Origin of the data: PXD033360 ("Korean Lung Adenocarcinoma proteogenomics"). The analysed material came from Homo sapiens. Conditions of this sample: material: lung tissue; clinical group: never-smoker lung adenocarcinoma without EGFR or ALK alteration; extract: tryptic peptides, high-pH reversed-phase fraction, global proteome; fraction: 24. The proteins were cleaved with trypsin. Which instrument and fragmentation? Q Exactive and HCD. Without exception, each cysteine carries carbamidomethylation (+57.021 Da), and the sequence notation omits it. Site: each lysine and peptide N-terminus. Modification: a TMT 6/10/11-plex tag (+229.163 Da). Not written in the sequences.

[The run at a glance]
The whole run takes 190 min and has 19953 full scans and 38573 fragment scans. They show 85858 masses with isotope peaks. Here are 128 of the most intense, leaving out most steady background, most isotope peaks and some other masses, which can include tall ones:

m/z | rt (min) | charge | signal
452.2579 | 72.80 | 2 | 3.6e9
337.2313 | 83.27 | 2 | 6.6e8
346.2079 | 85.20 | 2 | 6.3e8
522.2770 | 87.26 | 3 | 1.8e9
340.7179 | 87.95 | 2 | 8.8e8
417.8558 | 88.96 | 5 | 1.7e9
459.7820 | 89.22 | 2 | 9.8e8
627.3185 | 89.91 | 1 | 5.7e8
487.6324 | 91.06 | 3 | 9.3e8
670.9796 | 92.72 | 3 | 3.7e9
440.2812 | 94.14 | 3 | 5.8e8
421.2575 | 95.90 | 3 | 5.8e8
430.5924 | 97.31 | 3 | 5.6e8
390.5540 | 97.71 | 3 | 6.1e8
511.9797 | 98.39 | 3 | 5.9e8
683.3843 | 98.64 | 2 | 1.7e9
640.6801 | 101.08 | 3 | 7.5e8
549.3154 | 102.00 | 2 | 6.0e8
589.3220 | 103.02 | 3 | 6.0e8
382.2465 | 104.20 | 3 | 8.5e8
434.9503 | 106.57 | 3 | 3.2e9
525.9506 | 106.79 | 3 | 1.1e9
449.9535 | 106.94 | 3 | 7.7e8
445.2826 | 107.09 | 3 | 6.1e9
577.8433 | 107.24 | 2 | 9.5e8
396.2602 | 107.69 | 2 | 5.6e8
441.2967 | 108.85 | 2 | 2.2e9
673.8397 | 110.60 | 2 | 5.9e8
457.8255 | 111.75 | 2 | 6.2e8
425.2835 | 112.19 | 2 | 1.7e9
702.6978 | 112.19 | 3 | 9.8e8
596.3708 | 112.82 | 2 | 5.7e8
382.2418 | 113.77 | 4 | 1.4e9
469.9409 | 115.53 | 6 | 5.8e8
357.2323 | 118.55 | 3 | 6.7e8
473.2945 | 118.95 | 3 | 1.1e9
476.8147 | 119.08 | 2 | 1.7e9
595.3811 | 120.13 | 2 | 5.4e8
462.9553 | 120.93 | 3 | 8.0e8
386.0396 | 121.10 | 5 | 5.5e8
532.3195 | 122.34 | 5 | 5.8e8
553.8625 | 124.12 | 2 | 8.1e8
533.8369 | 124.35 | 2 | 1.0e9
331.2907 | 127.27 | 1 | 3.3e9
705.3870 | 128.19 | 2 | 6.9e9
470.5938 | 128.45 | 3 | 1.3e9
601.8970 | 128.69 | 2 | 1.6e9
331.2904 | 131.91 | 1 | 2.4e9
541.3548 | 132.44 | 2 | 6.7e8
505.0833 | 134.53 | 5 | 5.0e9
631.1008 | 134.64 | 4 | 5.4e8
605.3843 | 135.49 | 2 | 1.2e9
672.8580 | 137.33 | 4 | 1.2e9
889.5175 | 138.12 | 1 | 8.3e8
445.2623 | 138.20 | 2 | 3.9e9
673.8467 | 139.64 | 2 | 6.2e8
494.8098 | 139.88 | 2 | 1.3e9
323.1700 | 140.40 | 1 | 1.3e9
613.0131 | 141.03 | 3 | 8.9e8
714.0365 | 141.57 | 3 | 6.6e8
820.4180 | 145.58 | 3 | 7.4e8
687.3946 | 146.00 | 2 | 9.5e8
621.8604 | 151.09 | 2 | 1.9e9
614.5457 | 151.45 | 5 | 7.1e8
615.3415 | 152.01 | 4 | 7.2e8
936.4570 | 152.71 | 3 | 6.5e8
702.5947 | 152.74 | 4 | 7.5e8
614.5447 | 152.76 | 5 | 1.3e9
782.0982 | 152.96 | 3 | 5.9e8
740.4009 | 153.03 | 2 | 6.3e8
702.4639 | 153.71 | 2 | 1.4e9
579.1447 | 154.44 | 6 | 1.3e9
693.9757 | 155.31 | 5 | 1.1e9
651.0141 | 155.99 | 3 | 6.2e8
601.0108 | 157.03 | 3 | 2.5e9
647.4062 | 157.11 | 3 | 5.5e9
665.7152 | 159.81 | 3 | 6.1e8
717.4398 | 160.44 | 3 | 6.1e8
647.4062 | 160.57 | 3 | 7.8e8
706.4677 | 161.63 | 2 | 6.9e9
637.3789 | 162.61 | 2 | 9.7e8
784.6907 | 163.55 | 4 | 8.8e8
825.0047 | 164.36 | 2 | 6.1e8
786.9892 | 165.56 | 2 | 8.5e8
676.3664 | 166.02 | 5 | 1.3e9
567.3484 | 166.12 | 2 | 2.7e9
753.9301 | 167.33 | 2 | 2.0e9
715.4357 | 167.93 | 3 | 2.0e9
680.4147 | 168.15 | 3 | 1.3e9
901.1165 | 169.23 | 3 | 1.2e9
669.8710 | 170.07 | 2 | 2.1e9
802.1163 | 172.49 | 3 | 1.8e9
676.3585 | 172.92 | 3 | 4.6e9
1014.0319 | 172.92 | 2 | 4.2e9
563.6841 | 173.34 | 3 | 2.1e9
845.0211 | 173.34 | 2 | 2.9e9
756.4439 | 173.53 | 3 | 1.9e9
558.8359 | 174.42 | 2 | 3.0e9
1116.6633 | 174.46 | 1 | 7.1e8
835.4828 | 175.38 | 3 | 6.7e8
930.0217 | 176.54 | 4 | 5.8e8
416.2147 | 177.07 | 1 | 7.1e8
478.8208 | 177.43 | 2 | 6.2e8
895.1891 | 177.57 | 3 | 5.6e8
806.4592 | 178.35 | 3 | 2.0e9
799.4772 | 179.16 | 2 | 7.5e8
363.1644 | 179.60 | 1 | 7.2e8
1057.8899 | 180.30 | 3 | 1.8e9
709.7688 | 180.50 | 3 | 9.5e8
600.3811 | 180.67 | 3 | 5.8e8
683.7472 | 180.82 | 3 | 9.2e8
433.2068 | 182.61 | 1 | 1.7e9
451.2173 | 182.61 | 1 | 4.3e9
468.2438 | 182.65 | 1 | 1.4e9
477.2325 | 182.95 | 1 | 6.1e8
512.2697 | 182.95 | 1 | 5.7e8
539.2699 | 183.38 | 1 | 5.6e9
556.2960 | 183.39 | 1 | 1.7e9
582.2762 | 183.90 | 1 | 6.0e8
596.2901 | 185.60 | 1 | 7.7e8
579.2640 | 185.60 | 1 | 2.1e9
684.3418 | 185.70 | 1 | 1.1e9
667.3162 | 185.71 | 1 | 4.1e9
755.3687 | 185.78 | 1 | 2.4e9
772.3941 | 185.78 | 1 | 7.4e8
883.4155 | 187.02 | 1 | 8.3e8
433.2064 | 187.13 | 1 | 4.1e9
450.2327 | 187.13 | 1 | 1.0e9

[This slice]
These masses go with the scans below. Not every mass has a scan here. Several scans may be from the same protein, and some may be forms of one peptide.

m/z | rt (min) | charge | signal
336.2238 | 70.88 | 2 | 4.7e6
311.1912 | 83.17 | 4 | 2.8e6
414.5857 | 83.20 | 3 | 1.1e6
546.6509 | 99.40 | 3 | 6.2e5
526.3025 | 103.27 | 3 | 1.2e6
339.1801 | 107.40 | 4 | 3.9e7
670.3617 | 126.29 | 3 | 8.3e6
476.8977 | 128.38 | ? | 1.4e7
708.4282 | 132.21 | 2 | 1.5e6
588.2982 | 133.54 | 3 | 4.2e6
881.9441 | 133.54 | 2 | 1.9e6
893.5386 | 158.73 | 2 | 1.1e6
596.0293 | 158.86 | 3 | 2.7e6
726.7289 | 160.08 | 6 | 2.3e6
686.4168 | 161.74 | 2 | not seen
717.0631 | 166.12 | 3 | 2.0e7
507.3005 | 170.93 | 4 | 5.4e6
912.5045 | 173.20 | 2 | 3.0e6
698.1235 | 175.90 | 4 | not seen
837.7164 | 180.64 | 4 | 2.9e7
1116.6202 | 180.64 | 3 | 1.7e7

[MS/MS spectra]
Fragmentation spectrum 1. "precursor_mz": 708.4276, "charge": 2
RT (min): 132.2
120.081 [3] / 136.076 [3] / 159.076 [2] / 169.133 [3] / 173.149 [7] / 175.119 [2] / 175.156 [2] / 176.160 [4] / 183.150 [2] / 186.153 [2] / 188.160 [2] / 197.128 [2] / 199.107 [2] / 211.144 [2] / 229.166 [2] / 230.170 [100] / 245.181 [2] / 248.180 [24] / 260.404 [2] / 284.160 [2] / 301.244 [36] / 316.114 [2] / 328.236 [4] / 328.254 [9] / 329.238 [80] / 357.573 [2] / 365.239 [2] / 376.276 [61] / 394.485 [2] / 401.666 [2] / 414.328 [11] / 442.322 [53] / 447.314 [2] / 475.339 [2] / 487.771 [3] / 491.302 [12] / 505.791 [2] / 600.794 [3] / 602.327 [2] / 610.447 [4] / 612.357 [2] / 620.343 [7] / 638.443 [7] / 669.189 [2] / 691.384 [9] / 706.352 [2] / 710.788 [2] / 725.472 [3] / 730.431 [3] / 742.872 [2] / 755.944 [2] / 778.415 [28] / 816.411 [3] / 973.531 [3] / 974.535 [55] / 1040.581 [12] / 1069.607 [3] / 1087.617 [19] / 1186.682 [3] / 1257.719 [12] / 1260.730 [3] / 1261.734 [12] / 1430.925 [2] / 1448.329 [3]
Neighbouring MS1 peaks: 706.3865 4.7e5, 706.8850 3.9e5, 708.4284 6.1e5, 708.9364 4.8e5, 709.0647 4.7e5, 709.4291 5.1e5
Peak assignments: 159.076 is SA internal, 169.133 is PV-CO internal, 183.150 is LP-CO internal, 197.128 is PV internal, 211.144 is LP internal, 230.170 is tag ion, 284.160 is PVS internal, 301.244 is a1, 316.114 is AED internal, 329.238 is b1, 376.276 is y1, 414.328 is a2, 442.322 is b2, 487.771 is y7++, 491.302 is y2, 610.447 is a4, 620.343 is y3, 638.443 is b4, 691.384 is y4, 725.472 is b5, 778.415 is y5, 974.535 is y7, 1040.581 is b8, 1069.607 is y8-H2O, 1087.617 is y8
Shortlist:
- VLPVSAEDK, very strong, 99%
Protein: Bifunctional 3'-phosphoadenosine 5'-phosphosulfate synthase 2 (PAPSS2, O95340)

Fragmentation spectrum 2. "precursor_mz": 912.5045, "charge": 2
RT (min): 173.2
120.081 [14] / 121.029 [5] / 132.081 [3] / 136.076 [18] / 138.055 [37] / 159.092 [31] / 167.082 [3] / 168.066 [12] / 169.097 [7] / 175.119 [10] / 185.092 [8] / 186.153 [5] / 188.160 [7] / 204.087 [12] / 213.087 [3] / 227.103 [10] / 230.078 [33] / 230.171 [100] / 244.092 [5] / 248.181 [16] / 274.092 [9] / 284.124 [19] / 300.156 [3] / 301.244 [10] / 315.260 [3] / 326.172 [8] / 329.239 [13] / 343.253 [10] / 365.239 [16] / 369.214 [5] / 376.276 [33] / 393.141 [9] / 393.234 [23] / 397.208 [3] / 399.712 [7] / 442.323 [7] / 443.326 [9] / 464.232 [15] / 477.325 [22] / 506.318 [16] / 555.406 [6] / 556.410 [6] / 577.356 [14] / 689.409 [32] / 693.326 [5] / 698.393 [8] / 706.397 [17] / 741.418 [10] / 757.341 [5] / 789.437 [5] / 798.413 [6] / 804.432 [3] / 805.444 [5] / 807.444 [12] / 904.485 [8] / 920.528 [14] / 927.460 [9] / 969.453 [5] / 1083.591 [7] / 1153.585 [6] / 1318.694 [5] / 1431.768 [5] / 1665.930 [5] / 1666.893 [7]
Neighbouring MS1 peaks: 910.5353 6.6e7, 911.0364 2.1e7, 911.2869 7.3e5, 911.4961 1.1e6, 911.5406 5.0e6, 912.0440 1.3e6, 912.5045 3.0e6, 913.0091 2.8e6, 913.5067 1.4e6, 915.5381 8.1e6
Peak assignments: 136.076 is immonium Y, 230.171 is tag ion, 365.239 is a1, 376.276 is y1, 393.234 is b1, 506.318 is b2, 577.356 is b3, 706.397 is b4, 741.418 is y4, 789.437 is b5-H2O, 807.444 is b5, 904.485 is y5, 920.528 is b6, 1083.591 is b7, 1318.694 is y9, 1431.768 is y10
Shortlist:
- YLAETLYYAMK, very strong, 99%
Protein: Annexin A5 (ANXA5, P08758)

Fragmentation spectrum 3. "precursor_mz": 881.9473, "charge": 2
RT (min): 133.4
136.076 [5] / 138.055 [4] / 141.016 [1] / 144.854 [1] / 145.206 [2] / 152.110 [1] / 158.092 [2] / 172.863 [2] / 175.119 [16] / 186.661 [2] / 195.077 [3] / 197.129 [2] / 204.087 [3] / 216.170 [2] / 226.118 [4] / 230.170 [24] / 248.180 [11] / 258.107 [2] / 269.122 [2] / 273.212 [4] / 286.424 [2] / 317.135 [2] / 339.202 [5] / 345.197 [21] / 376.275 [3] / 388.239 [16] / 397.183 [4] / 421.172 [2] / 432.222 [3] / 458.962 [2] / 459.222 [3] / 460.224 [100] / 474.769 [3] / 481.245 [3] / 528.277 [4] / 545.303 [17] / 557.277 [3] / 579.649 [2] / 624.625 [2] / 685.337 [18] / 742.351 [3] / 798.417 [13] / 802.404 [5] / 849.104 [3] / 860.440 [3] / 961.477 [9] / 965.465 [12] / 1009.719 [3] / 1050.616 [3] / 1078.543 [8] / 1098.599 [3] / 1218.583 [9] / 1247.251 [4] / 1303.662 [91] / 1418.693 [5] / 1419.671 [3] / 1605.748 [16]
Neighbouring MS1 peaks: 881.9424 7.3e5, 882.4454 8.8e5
Peak assignments: 136.076 is immonium Y, 158.092 is y1-NH3, 175.119 is y1, 226.118 is PQ internal, 230.170 is tag ion, 258.107 is QE internal, 339.202 is PQL internal, 345.197 is b1, 421.172 is YQE internal, 432.222 is y3, 460.224 is b2, 528.277 is y4-NH3, 545.303 is y4, 557.277 is b3, 685.337 is b4, 798.417 is b5, 802.404 is y6, 961.477 is b6, 965.465 is y7, 1078.543 is y8, 1218.583 is b8, 1303.662 is y10, 1418.693 is y11
Shortlist:
- DDPQLYQEIQER, very strong, 99%
Protein: Rho guanine nucleotide exchange factor 16 (ARHGEF16, Q5VV41)

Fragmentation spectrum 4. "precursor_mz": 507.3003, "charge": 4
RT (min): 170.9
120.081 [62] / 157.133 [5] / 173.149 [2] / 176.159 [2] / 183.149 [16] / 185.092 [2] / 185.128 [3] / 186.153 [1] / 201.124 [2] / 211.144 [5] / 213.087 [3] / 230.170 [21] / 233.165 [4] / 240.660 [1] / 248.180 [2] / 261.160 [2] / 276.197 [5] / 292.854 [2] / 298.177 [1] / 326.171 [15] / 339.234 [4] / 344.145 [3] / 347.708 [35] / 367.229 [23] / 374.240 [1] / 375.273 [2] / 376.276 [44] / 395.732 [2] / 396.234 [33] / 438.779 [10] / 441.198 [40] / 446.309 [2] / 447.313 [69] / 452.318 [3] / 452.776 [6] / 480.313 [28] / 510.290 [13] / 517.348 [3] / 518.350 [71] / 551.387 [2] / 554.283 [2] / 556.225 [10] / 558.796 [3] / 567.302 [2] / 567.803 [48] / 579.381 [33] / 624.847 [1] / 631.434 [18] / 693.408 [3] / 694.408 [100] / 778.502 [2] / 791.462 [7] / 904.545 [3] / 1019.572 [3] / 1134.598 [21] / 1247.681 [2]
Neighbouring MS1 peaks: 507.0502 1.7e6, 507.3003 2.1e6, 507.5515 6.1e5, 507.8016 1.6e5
Peak assignments: 120.081 is immonium F, 157.133 is LA-CO internal, 183.149 is PI-CO internal, 185.092 is DP-CO internal, 185.128 is LA internal, 211.144 is PI internal, 213.087 is DP internal, 230.170 is tag ion, 233.165 is LF-CO internal, 240.660 is b2++, 261.160 is LF internal, 326.171 is DPI internal, 339.234 is a1, 344.145 is IDD internal, 347.708 is b4++, 367.229 is b1, 376.276 is y1, 396.234 is b5++, 441.198 is DPID internal, 447.313 is y2, 452.318 is a2, 452.776 is b6++, 480.313 is b2, 510.290 is b7++, 518.350 is y3, 551.387 is a3, 554.283 is PIDDL internal, 558.796 is b8-H2O++, 567.803 is b8++, 579.381 is b3, 631.434 is y4, 694.408 is b4, 778.502 is y5, 791.462 is b5, 904.545 is b6, 1019.572 is b7, 1134.598 is b8, 1247.681 is b9
Shortlist:
- HLVDPIDDLFLAAK picked at isotope +1, very strong, 99%
Protein: D-glutamate cyclase, mitochondrial (DGLUCY, Q7Z3D6)

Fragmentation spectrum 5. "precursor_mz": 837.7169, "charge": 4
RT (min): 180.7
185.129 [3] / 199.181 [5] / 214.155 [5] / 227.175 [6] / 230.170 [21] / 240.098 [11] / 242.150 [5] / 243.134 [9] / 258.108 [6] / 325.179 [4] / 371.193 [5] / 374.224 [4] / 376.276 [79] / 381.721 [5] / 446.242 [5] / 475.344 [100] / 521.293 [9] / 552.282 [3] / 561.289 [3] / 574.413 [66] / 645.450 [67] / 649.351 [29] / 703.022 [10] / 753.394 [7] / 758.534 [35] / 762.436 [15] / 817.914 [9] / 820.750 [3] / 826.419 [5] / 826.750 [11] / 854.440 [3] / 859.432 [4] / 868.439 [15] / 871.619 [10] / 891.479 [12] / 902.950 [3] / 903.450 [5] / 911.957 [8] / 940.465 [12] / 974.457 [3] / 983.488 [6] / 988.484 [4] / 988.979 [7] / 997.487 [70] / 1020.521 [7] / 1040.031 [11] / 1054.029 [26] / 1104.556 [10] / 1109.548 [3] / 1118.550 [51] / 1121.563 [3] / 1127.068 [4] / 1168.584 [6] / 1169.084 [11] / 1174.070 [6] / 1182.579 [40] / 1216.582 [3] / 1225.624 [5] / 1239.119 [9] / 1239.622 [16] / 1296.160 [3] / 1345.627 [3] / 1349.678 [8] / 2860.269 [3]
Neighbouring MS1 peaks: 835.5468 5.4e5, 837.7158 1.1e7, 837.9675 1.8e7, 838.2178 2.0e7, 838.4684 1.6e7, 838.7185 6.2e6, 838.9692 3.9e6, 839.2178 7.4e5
Peak assignments: 185.129 is LA internal, 199.181 is LL-CO internal, 214.155 is QI-CO internal, 227.175 is LL internal, 230.170 is tag ion, 240.098 is EQ-H2O internal, 242.150 is QI internal, 243.134 is IE internal, 258.108 is EQ internal, 371.193 is QIE internal, 374.224 is b2, 376.276 is y1, 446.242 is GFQI internal, 475.344 is y2, 521.293 is b3, 574.413 is y3, 645.450 is y4, 649.351 is b4, 753.394 is b11++, 758.534 is y5, 762.436 is b5, 817.914 is b12++, 859.432 is b13-H2O++, 868.439 is b13++, 871.619 is y6, 891.479 is b6, 902.950 is b14-H2O++, 903.450 is b14-NH3++, 911.957 is b14++, 940.465 is b15++, 988.484 is b16-H2O++, 988.979 is b16-NH3++, 997.487 is b16++, 1020.521 is b7, 1054.029 is b17++, 1109.548 is b18-H2O++, 1118.550 is b18++, 1121.563 is b8, 1174.070 is b19-NH3++, 1182.579 is b19++, 1239.119 is b20++, 1239.622 is b20++ iso1, 1349.678 is b10
Shortlist:
- SGFQIEETIDRETSGNLEQLLLAVVK, very strong, 99%
Protein: Annexin A5 (ANXA5, P08758)

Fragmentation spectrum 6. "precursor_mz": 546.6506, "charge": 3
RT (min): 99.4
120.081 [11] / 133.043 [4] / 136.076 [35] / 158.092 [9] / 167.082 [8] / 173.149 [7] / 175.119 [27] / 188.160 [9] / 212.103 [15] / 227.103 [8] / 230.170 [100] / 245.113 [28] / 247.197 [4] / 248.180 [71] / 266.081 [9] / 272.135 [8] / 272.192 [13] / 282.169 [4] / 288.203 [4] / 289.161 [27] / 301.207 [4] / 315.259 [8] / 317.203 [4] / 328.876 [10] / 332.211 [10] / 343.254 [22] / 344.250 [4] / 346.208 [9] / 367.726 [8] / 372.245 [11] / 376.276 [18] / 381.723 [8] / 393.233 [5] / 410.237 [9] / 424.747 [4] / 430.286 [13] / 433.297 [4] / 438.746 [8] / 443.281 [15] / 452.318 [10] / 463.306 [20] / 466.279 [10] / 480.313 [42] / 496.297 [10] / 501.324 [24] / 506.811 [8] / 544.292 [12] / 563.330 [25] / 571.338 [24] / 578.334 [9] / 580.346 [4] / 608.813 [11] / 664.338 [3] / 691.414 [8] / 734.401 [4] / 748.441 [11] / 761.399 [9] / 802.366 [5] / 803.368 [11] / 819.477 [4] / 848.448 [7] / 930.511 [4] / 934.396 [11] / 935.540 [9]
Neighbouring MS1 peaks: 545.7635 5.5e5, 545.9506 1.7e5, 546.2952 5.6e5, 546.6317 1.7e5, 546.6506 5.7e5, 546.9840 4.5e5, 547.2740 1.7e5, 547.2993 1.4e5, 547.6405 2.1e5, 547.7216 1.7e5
Peak assignments: 230.170 is tag ion, 315.259 is a1, 343.254 is b1, 346.208 is b4++, 376.276 is y1, 410.237 is b5++, 452.318 is a2, 463.306 is y2, 480.313 is b2, 578.334 is y3, 691.414 is b4, 748.441 is y5, 819.477 is parent++
Shortlist:
- LHPNQAGLDSK, very strong, 99%
Protein: Protein THEMIS (THEMIS, Q8N1K5)

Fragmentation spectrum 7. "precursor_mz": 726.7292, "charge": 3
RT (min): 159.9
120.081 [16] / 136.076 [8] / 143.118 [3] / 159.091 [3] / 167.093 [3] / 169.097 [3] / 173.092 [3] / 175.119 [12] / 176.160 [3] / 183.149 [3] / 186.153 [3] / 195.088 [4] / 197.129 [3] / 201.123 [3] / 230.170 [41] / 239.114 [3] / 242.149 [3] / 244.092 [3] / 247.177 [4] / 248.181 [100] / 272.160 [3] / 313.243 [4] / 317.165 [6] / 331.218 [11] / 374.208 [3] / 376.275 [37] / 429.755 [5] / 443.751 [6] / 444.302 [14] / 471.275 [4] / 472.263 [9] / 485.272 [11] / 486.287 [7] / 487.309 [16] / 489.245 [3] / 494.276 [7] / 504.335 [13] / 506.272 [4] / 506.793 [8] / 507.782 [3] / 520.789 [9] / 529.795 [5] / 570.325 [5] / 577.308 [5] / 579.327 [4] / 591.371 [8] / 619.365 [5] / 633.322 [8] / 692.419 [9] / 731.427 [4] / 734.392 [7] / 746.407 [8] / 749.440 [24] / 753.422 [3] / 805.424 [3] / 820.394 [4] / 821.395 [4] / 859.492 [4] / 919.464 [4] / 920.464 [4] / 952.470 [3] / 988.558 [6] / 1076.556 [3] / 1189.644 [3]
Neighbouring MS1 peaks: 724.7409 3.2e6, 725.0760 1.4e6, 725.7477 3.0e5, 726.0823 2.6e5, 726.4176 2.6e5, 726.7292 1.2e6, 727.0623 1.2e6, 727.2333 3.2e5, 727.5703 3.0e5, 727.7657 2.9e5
Peak assignments: 120.081 is immonium F, 175.119 is y1, 230.170 is tag ion, 486.287 is b2, 489.245 is y4-NH3, 506.272 is y4, 577.308 is y5, 633.322 is b3, 746.407 is b4, 820.394 is y7, 821.395 is y7 iso1, 859.492 is b5, 919.464 is y8, 920.464 is y8 iso1
Shortlist:
- QQM(+15.99)ILQIGVVNEAPFSR picked at isotope +3, moderate, 80%
- QQM(+15.99)ILQ(+0.98)IGVVNEAPFSR picked at isotope +2, very weak, 5%
The extra dalton could be deamidation or an isotope peak.
Protein: Desmocollin-2 (DSC2, Q02487)

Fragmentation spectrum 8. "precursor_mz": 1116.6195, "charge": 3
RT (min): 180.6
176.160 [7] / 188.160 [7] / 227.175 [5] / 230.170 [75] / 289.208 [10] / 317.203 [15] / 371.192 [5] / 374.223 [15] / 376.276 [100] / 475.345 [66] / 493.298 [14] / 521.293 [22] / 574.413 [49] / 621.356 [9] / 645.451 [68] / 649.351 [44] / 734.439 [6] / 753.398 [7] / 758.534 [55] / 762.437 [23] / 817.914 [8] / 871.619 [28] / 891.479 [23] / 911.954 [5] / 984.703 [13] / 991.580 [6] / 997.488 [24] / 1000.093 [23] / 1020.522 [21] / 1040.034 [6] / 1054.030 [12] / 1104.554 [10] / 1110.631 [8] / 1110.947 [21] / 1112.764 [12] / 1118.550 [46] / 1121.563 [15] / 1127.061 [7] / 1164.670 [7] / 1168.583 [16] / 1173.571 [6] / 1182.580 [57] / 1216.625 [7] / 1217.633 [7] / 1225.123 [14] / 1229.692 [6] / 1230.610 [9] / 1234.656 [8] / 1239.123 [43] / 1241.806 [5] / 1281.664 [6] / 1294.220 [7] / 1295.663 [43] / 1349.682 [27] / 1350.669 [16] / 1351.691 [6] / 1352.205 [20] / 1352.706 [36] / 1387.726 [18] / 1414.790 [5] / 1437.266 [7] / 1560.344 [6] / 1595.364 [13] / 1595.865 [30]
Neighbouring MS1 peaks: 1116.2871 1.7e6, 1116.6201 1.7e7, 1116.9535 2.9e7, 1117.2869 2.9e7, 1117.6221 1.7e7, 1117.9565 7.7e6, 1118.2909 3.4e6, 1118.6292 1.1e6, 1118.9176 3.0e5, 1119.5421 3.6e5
Same neutral mass as scan 5, at another charge and at about the same time. Recurring here: that scan's b19++, b20++, y1, y2, y3, y4, y5 and y6.
Peak assignments: 227.175 is LL internal, 230.170 is tag ion, 289.208 is a1, 317.203 is b1, 371.192 is QIE internal, 374.223 is b2, 376.276 is y1, 475.345 is y2, 493.298 is a3, 521.293 is b3, 574.413 is y3, 621.356 is a4, 645.451 is y4, 649.351 is b4, 734.439 is a5, 753.398 is b11++, 758.534 is y5, 762.437 is b5, 817.914 is b12++, 871.619 is y6, 891.479 is b6, 911.954 is b14++, 984.703 is y7, 991.580 is y16-NH3++, 997.488 is b16++, 1000.093 is y16++, 1020.522 is b7, 1054.030 is b17++, 1110.947 is parent-NH3+++, 1112.764 is y8, 1118.550 is b18++, 1121.563 is b8, 1164.670 is y19++, 1173.571 is b19-H2O++, 1182.580 is b19++, 1217.633 is b9-NH3, 1230.610 is b20-NH3++, 1234.656 is b9, 1239.123 is b20++, 1241.806 is y9, 1295.663 is b21++, 1349.682 is b10, 1352.205 is b22++, 1352.706 is b22++ iso1, 1387.726 is b23++, 1437.266 is b24++
Shortlist:
- SGFQIEETIDRETSGNLEQLLLAVVK, very strong, 99%
Protein: Annexin A5 (ANXA5, P08758)

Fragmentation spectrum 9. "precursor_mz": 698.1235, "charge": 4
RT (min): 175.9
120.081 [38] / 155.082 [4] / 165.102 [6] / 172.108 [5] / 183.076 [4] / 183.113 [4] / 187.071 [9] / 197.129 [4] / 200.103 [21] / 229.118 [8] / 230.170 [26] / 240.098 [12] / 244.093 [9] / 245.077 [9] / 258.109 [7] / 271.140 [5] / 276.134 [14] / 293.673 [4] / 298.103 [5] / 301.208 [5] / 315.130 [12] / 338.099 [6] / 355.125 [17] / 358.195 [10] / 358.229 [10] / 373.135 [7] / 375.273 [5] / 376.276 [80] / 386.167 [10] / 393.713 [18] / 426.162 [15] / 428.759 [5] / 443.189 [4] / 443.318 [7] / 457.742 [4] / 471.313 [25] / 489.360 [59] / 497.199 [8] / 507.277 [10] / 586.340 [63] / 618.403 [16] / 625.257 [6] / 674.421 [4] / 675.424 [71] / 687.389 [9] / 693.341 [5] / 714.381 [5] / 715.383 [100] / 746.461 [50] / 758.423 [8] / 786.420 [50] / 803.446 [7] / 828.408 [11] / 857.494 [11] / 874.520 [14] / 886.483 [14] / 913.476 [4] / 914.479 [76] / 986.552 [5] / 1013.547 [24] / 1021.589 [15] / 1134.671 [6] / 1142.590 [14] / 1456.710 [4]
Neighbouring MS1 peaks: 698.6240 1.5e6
Peak assignments: 120.081 is immonium F, 172.108 is AQ-CO internal, 187.071 is DA internal, 200.103 is AQ internal, 229.118 is ID internal, 230.170 is tag ion, 240.098 is EQ-H2O internal, 244.093 is QD internal, 245.077 is DE internal, 258.109 is EQ internal, 271.140 is AQA internal, 276.134 is FQ internal, 301.208 is b1, 315.130 is QDA internal, 355.125 is EQD-H2O internal, 358.229 is b2, 373.135 is EQD internal, 376.276 is y1, 386.167 is DAQA internal, 428.759 is y6-H2O++, 443.189 is QDAQ internal, 443.318 is a3, 471.313 is b3, 489.360 is y2, 586.340 is b4, 618.403 is y3, 675.424 is y4, 687.389 is a5, 715.383 is b5, 746.461 is y5, 758.423 is a6, 786.420 is b6, 857.494 is y6-NH3, 874.520 is y6, 886.483 is a7, 914.479 is b7, 1013.547 is b8, 1021.589 is y7, 1134.671 is y8, 1142.590 is b9, 1456.710 is b12
Shortlist:
- AGIDEAQVEQDAQALFQAGELK, very strong, 99%
Protein: Annexin A5 (ANXA5, P08758)

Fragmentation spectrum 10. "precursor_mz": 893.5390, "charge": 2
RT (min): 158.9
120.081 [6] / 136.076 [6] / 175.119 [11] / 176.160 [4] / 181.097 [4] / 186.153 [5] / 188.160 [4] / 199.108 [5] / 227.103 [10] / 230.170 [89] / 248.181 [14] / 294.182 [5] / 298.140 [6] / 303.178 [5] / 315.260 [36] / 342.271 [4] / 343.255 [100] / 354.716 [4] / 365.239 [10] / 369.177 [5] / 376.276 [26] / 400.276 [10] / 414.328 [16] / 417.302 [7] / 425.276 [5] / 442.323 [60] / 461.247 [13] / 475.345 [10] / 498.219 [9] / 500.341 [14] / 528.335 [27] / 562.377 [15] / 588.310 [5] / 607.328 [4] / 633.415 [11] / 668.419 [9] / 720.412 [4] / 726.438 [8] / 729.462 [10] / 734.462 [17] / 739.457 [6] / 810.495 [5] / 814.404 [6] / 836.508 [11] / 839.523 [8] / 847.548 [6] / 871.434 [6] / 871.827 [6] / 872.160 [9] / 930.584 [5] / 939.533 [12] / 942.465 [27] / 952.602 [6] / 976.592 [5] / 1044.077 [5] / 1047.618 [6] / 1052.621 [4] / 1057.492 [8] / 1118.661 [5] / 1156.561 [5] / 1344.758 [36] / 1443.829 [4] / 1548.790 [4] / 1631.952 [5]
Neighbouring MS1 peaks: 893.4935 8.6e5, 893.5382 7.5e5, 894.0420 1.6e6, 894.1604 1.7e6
Peak assignments: 199.108 is PE-CO internal, 227.103 is PE internal, 230.170 is tag ion, 298.140 is PEA internal, 315.260 is a1, 343.255 is b1, 369.177 is PEAA internal, 376.276 is y1, 414.328 is a2, 442.323 is b2, 475.345 is y2, 498.219 is PEAAE internal, 562.377 is y3, 633.415 is y4, 668.419 is b4, 734.462 is y5, 739.457 is b5, 810.495 is b6, 847.548 is y6, 939.533 is b7, 976.592 is y7, 1047.618 is y8, 1052.621 is b8, 1118.661 is y9, 1344.758 is y11, 1443.829 is y12
Shortlist:
- LVPEAAEITASVK, very strong, 99%
Protein: Protein RUFY3 (RUFY3, Q7L099)

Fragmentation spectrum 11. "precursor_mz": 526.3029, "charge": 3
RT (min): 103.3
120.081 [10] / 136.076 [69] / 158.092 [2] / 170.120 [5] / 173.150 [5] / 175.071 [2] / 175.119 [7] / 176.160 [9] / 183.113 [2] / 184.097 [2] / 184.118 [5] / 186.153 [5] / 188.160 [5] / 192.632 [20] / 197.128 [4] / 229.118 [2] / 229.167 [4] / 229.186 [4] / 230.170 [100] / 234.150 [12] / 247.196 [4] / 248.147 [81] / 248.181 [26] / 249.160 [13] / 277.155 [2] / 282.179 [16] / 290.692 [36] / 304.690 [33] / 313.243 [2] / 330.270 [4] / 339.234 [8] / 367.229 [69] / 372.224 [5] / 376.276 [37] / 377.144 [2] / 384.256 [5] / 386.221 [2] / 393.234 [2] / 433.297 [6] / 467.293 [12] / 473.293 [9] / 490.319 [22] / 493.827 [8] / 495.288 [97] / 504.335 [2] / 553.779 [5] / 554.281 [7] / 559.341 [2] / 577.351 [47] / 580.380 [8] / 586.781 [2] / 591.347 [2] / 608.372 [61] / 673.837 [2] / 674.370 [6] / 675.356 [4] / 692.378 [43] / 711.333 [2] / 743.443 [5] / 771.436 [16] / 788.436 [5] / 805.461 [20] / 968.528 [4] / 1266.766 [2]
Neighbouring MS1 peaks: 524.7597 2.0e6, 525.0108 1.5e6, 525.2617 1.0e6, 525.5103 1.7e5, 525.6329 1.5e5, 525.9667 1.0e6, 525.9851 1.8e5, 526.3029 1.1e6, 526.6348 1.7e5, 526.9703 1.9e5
Peak assignments: -
Shortlist: none found

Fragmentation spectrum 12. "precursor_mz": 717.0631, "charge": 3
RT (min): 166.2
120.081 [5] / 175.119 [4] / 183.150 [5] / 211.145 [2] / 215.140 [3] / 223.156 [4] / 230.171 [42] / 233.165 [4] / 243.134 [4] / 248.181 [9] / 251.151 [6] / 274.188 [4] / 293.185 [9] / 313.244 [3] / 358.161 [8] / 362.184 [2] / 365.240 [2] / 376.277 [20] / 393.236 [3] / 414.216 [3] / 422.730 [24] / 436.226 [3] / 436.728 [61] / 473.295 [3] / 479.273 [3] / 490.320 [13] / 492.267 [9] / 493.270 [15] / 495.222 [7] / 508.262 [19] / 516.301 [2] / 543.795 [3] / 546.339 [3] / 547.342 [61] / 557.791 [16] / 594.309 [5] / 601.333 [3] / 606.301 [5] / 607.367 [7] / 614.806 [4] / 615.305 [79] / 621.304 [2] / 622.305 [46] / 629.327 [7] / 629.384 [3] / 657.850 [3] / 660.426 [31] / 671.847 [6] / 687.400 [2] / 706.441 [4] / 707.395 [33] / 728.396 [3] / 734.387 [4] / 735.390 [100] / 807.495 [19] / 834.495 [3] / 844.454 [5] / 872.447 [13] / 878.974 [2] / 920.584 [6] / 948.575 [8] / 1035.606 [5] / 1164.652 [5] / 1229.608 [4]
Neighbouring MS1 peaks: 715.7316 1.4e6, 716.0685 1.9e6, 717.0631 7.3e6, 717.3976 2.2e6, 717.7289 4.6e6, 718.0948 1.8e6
Peak assignments: 120.081 is immonium F, 215.140 is LE-CO internal, 223.156 is LH-CO internal, 230.171 is tag ion, 243.134 is LE internal, 251.151 is LH internal, 358.161 is LED internal, 365.240 is a1, 376.277 is y1, 393.236 is b1, 436.728 is b5++, 473.295 is y2-NH3, 490.320 is y2, 493.270 is b6++, 495.222 is HLED internal, 508.262 is b2, 547.342 is y3, 557.791 is b7++, 594.309 is a3, 606.301 is b8-H2O++, 615.305 is b8++, 622.305 is b3, 660.426 is y4, 671.847 is b9++, 707.395 is a4, 735.390 is b4, 807.495 is y5, 844.454 is a5, 872.447 is b5, 878.974 is y13++, 920.584 is y6, 1035.606 is y7, 1164.652 is y8, 1229.608 is b8
Shortlist:
- YDNLHLEDLFIGNK, very strong, 99%
Protein: Nucleoside diphosphate kinase homolog 7 (NME7, Q9Y5B8)

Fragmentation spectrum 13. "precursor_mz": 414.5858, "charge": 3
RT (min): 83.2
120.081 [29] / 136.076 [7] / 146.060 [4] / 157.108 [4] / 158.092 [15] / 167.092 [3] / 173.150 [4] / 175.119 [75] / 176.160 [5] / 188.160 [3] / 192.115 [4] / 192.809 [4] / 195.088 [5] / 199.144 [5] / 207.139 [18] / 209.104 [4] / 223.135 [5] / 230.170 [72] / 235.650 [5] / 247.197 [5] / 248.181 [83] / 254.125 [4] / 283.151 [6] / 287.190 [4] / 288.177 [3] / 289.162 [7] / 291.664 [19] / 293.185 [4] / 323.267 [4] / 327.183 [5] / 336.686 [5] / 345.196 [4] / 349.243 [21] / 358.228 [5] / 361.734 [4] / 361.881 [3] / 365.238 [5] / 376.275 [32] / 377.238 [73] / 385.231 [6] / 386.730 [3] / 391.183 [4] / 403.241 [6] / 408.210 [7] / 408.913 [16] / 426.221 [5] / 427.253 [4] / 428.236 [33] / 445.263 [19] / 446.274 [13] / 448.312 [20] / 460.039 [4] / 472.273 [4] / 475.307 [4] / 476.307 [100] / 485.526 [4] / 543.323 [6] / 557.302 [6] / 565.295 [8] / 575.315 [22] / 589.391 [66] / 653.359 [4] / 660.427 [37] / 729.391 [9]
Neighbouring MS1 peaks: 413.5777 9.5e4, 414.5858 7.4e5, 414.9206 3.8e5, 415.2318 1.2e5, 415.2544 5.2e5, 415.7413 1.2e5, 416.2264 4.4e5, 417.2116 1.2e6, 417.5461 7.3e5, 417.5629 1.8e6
Peak assignments: 120.081 is immonium F, 157.108 is y1-H2O, 158.092 is y1-NH3, 167.092 is HG-CO internal, 175.119 is y1, 195.088 is HG internal, 209.104 is AH internal, 223.135 is y4++, 230.170 is tag ion, 283.151 is y5-NH3++, 291.664 is y5++, 327.183 is y6++, 349.243 is a1, 377.238 is b1, 408.210 is HGGR internal, 408.913 is parent-NH3+++, 427.253 is y4-H2O, 428.236 is y4-NH3, 445.263 is y4, 448.312 is a2, 476.307 is b2, 565.295 is y5-NH3, 589.391 is b3, 653.359 is y6, 660.427 is b4
Shortlist:
- FVLAHGGRR, very strong, 99%
Protein: Bifunctional 3'-phosphoadenosine 5'-phosphosulfate synthase 2 (PAPSS2, O95340)

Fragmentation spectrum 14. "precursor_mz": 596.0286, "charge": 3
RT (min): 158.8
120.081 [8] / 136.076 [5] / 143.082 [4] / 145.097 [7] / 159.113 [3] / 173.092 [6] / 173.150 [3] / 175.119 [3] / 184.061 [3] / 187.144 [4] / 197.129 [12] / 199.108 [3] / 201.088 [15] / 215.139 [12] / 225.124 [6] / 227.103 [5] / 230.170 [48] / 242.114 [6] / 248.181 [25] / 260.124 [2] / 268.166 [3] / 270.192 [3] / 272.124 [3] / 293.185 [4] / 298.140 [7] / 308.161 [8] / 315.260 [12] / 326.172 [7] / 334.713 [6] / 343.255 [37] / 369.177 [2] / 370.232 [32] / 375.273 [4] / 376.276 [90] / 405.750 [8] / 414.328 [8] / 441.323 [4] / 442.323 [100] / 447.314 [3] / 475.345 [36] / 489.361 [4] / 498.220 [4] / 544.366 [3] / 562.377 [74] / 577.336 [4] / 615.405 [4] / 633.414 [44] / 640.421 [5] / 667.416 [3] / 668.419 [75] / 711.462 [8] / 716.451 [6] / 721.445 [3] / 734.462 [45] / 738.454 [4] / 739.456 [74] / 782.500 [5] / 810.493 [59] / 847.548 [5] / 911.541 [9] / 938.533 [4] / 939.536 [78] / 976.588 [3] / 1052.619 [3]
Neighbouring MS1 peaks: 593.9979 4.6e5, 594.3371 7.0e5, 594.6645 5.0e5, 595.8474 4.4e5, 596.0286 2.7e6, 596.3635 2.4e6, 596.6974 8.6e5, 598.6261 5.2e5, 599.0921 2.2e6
The same neutral mass as scan 10, in a different charge state and at about the same time. The peaks in common include that scan's b8, y1, y2, y3, y4, y5, y6 and y7.
Peak assignments: 143.082 is AA internal, 145.097 is TA-CO internal, 173.092 is TA internal, 187.144 is IT-CO internal, 197.129 is VP internal, 199.108 is PE-CO internal, 201.088 is EA internal, 215.139 is IT internal, 227.103 is PE internal, 230.170 is tag ion, 242.114 is TAS-H2O internal, 260.124 is TAS internal, 272.124 is EAA internal, 298.140 is PEA internal, 308.161 is VPE-H2O internal, 315.260 is a1, 326.172 is VPE internal, 343.255 is b1, 369.177 is PEAA internal, 376.276 is y1, 414.328 is a2, 442.323 is b2, 475.345 is y2, 498.220 is PEAAE internal, 544.366 is y3-H2O, 562.377 is y3, 615.405 is y4-H2O, 633.414 is y4, 640.421 is a4, 668.419 is b4, 711.462 is a5, 716.451 is y5-H2O, 721.445 is b5-H2O, 734.462 is y5, 739.456 is b5, 782.500 is a6, 810.493 is b6, 847.548 is y6, 911.541 is a7, 939.536 is b7, 976.588 is y7, 1052.619 is b8
Shortlist:
- LVPEAAEITASVK, very strong, 99%
Protein: Protein RUFY3 (RUFY3, Q7L099)

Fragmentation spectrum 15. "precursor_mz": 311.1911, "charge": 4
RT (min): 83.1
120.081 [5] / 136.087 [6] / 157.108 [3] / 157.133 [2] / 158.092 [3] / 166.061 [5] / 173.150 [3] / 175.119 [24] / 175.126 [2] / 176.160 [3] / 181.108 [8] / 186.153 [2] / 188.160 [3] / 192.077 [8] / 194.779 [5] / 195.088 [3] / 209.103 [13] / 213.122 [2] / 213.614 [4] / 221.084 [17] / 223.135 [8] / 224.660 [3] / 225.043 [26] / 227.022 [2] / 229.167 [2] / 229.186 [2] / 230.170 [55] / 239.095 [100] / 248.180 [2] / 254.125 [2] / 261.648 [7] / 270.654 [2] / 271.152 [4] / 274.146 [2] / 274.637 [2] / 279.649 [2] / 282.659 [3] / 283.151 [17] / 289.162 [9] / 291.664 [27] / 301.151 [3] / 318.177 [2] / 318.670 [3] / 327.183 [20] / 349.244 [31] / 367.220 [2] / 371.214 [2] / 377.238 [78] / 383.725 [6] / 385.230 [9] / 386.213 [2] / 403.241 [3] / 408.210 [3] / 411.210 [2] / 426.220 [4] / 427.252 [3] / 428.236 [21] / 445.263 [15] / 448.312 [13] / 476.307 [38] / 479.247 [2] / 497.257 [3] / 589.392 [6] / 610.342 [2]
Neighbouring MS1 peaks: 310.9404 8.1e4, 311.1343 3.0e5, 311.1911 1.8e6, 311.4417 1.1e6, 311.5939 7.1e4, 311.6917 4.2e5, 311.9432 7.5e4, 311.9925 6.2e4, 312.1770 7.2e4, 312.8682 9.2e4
Same neutral mass as scan 13, at another charge and at about the same time. Recurring here: scan 13's b1, b2, b3, y1, y4, y4++, y5++ and y6++.
Peak assignments: 120.081 is immonium F, 157.108 is y1-H2O, 158.092 is y1-NH3, 175.119 is y1, 181.108 is AH-CO internal, 194.779 is y5+++, 195.088 is HG internal, 209.103 is AH internal, 223.135 is y4++, 230.170 is tag ion, 271.152 is GGR internal, 283.151 is y5-NH3++, 291.664 is y5++, 318.670 is y6-NH3++, 327.183 is y6++, 349.244 is a1, 371.214 is y3-NH3, 377.238 is b1, 383.725 is y7++, 408.210 is HGGR internal, 427.252 is y4-H2O, 428.236 is y4-NH3, 445.263 is y4, 448.312 is a2, 476.307 is b2, 589.392 is b3
Shortlist:
- FVLAHGGRR, very strong, 99%
Protein: Bifunctional 3'-phosphoadenosine 5'-phosphosulfate synthase 2 (PAPSS2, O95340)

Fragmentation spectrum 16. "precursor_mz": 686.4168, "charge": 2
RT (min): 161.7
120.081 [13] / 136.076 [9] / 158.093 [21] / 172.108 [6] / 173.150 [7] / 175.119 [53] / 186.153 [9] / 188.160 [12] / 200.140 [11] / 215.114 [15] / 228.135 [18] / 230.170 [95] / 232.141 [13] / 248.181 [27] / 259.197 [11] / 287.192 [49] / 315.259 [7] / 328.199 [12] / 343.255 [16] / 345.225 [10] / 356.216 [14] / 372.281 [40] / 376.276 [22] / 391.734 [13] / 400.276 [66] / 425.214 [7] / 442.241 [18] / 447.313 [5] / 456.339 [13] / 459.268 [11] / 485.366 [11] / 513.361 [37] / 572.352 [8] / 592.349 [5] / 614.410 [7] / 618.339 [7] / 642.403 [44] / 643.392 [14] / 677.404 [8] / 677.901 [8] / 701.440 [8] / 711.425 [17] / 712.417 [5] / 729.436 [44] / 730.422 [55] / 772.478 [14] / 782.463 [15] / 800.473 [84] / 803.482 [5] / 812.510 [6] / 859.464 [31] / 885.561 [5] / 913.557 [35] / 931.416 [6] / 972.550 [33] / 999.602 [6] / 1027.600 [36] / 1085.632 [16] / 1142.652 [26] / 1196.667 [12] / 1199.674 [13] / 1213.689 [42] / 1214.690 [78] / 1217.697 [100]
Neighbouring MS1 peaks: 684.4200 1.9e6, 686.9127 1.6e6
Peak assignments: 158.093 is y1-NH3, 175.119 is y1, 200.140 is LN-CO internal, 215.114 is y2-NH3, 228.135 is LN internal, 230.170 is tag ion, 232.141 is y2, 259.197 is a1, 287.192 is b1, 328.199 is y3-NH3, 345.225 is y3, 356.216 is LIE internal, 372.281 is a2, 400.276 is b2, 442.241 is y4-NH3, 459.268 is y4, 485.366 is a3, 513.361 is b3, 572.352 is y5, 614.410 is a4, 642.403 is b4, 643.392 is y6, 677.404 is parent-H2O++, 677.901 is parent-NH3++, 701.440 is a5, 711.425 is b5-H2O, 712.417 is y7-H2O, 729.436 is b5, 730.422 is y7, 772.478 is a6, 782.463 is b6-H2O, 800.473 is b6, 859.464 is y8, 885.561 is a7, 913.557 is b7, 972.550 is y9, 999.602 is a8, 1027.600 is b8, 1085.632 is y10
Shortlist:
- GLIESALNLGR, strong, 90%
Protein: Protein RUFY3 (RUFY3, Q7L099)

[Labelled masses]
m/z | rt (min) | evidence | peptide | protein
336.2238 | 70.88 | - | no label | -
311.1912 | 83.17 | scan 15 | FVLAHGGRR | PAPSS2
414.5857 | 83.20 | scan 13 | FVLAHGGRR | PAPSS2
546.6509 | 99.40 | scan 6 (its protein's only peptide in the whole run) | LHPNQAGLDSK | THEMIS (rests on one peptide)
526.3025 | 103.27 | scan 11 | no label | -
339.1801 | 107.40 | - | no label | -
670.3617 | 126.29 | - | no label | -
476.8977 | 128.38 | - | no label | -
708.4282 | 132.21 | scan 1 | VLPVSAEDK | PAPSS2
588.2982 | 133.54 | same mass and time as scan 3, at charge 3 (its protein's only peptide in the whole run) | DDPQLYQEIQER | ARHGEF16 (rests on one peptide)
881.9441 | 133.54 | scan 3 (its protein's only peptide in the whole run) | DDPQLYQEIQER | ARHGEF16 (rests on one peptide)
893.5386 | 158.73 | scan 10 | LVPEAAEITASVK | RUFY3
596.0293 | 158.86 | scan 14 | LVPEAAEITASVK | RUFY3
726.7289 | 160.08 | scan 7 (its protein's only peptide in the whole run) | QQM(+15.99)ILQIGVVNEAPFSR picked at isotope +3 (uncertain) | DSC2 (rests on one peptide)
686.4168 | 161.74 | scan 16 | GLIESALNLGR | RUFY3
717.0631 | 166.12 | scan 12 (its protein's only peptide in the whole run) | YDNLHLEDLFIGNK | NME7 (rests on one peptide)
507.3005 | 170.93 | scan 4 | HLVDPIDDLFLAAK picked at isotope +1 | DGLUCY
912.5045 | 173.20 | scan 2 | YLAETLYYAMK | ANXA5
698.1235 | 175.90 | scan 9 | AGIDEAQVEQDAQALFQAGELK | ANXA5
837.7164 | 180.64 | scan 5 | SGFQIEETIDRETSGNLEQLLLAVVK | ANXA5
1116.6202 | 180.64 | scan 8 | SGFQIEETIDRETSGNLEQLLLAVVK | ANXA5

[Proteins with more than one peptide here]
- Scans 1, 13 and 15: 2 peptides of Bifunctional 3'-phosphoadenosine 5'-phosphosulfate synthase 2 (PAPSS2, O95340). These scans cover residues 299-307 and 316-324 of its 614 residues.
- Scans 2, 5, 8 and 9: 3 peptides of Annexin A5 (ANXA5, P08758). These scans cover residues 165-186, 217-242 and 250-260 of its 320 residues.
- Scans 10, 14 and 16: 2 peptides of Protein RUFY3 (RUFY3, Q7L099). These scans cover residues 82-92 and 139-151 of its 469 residues.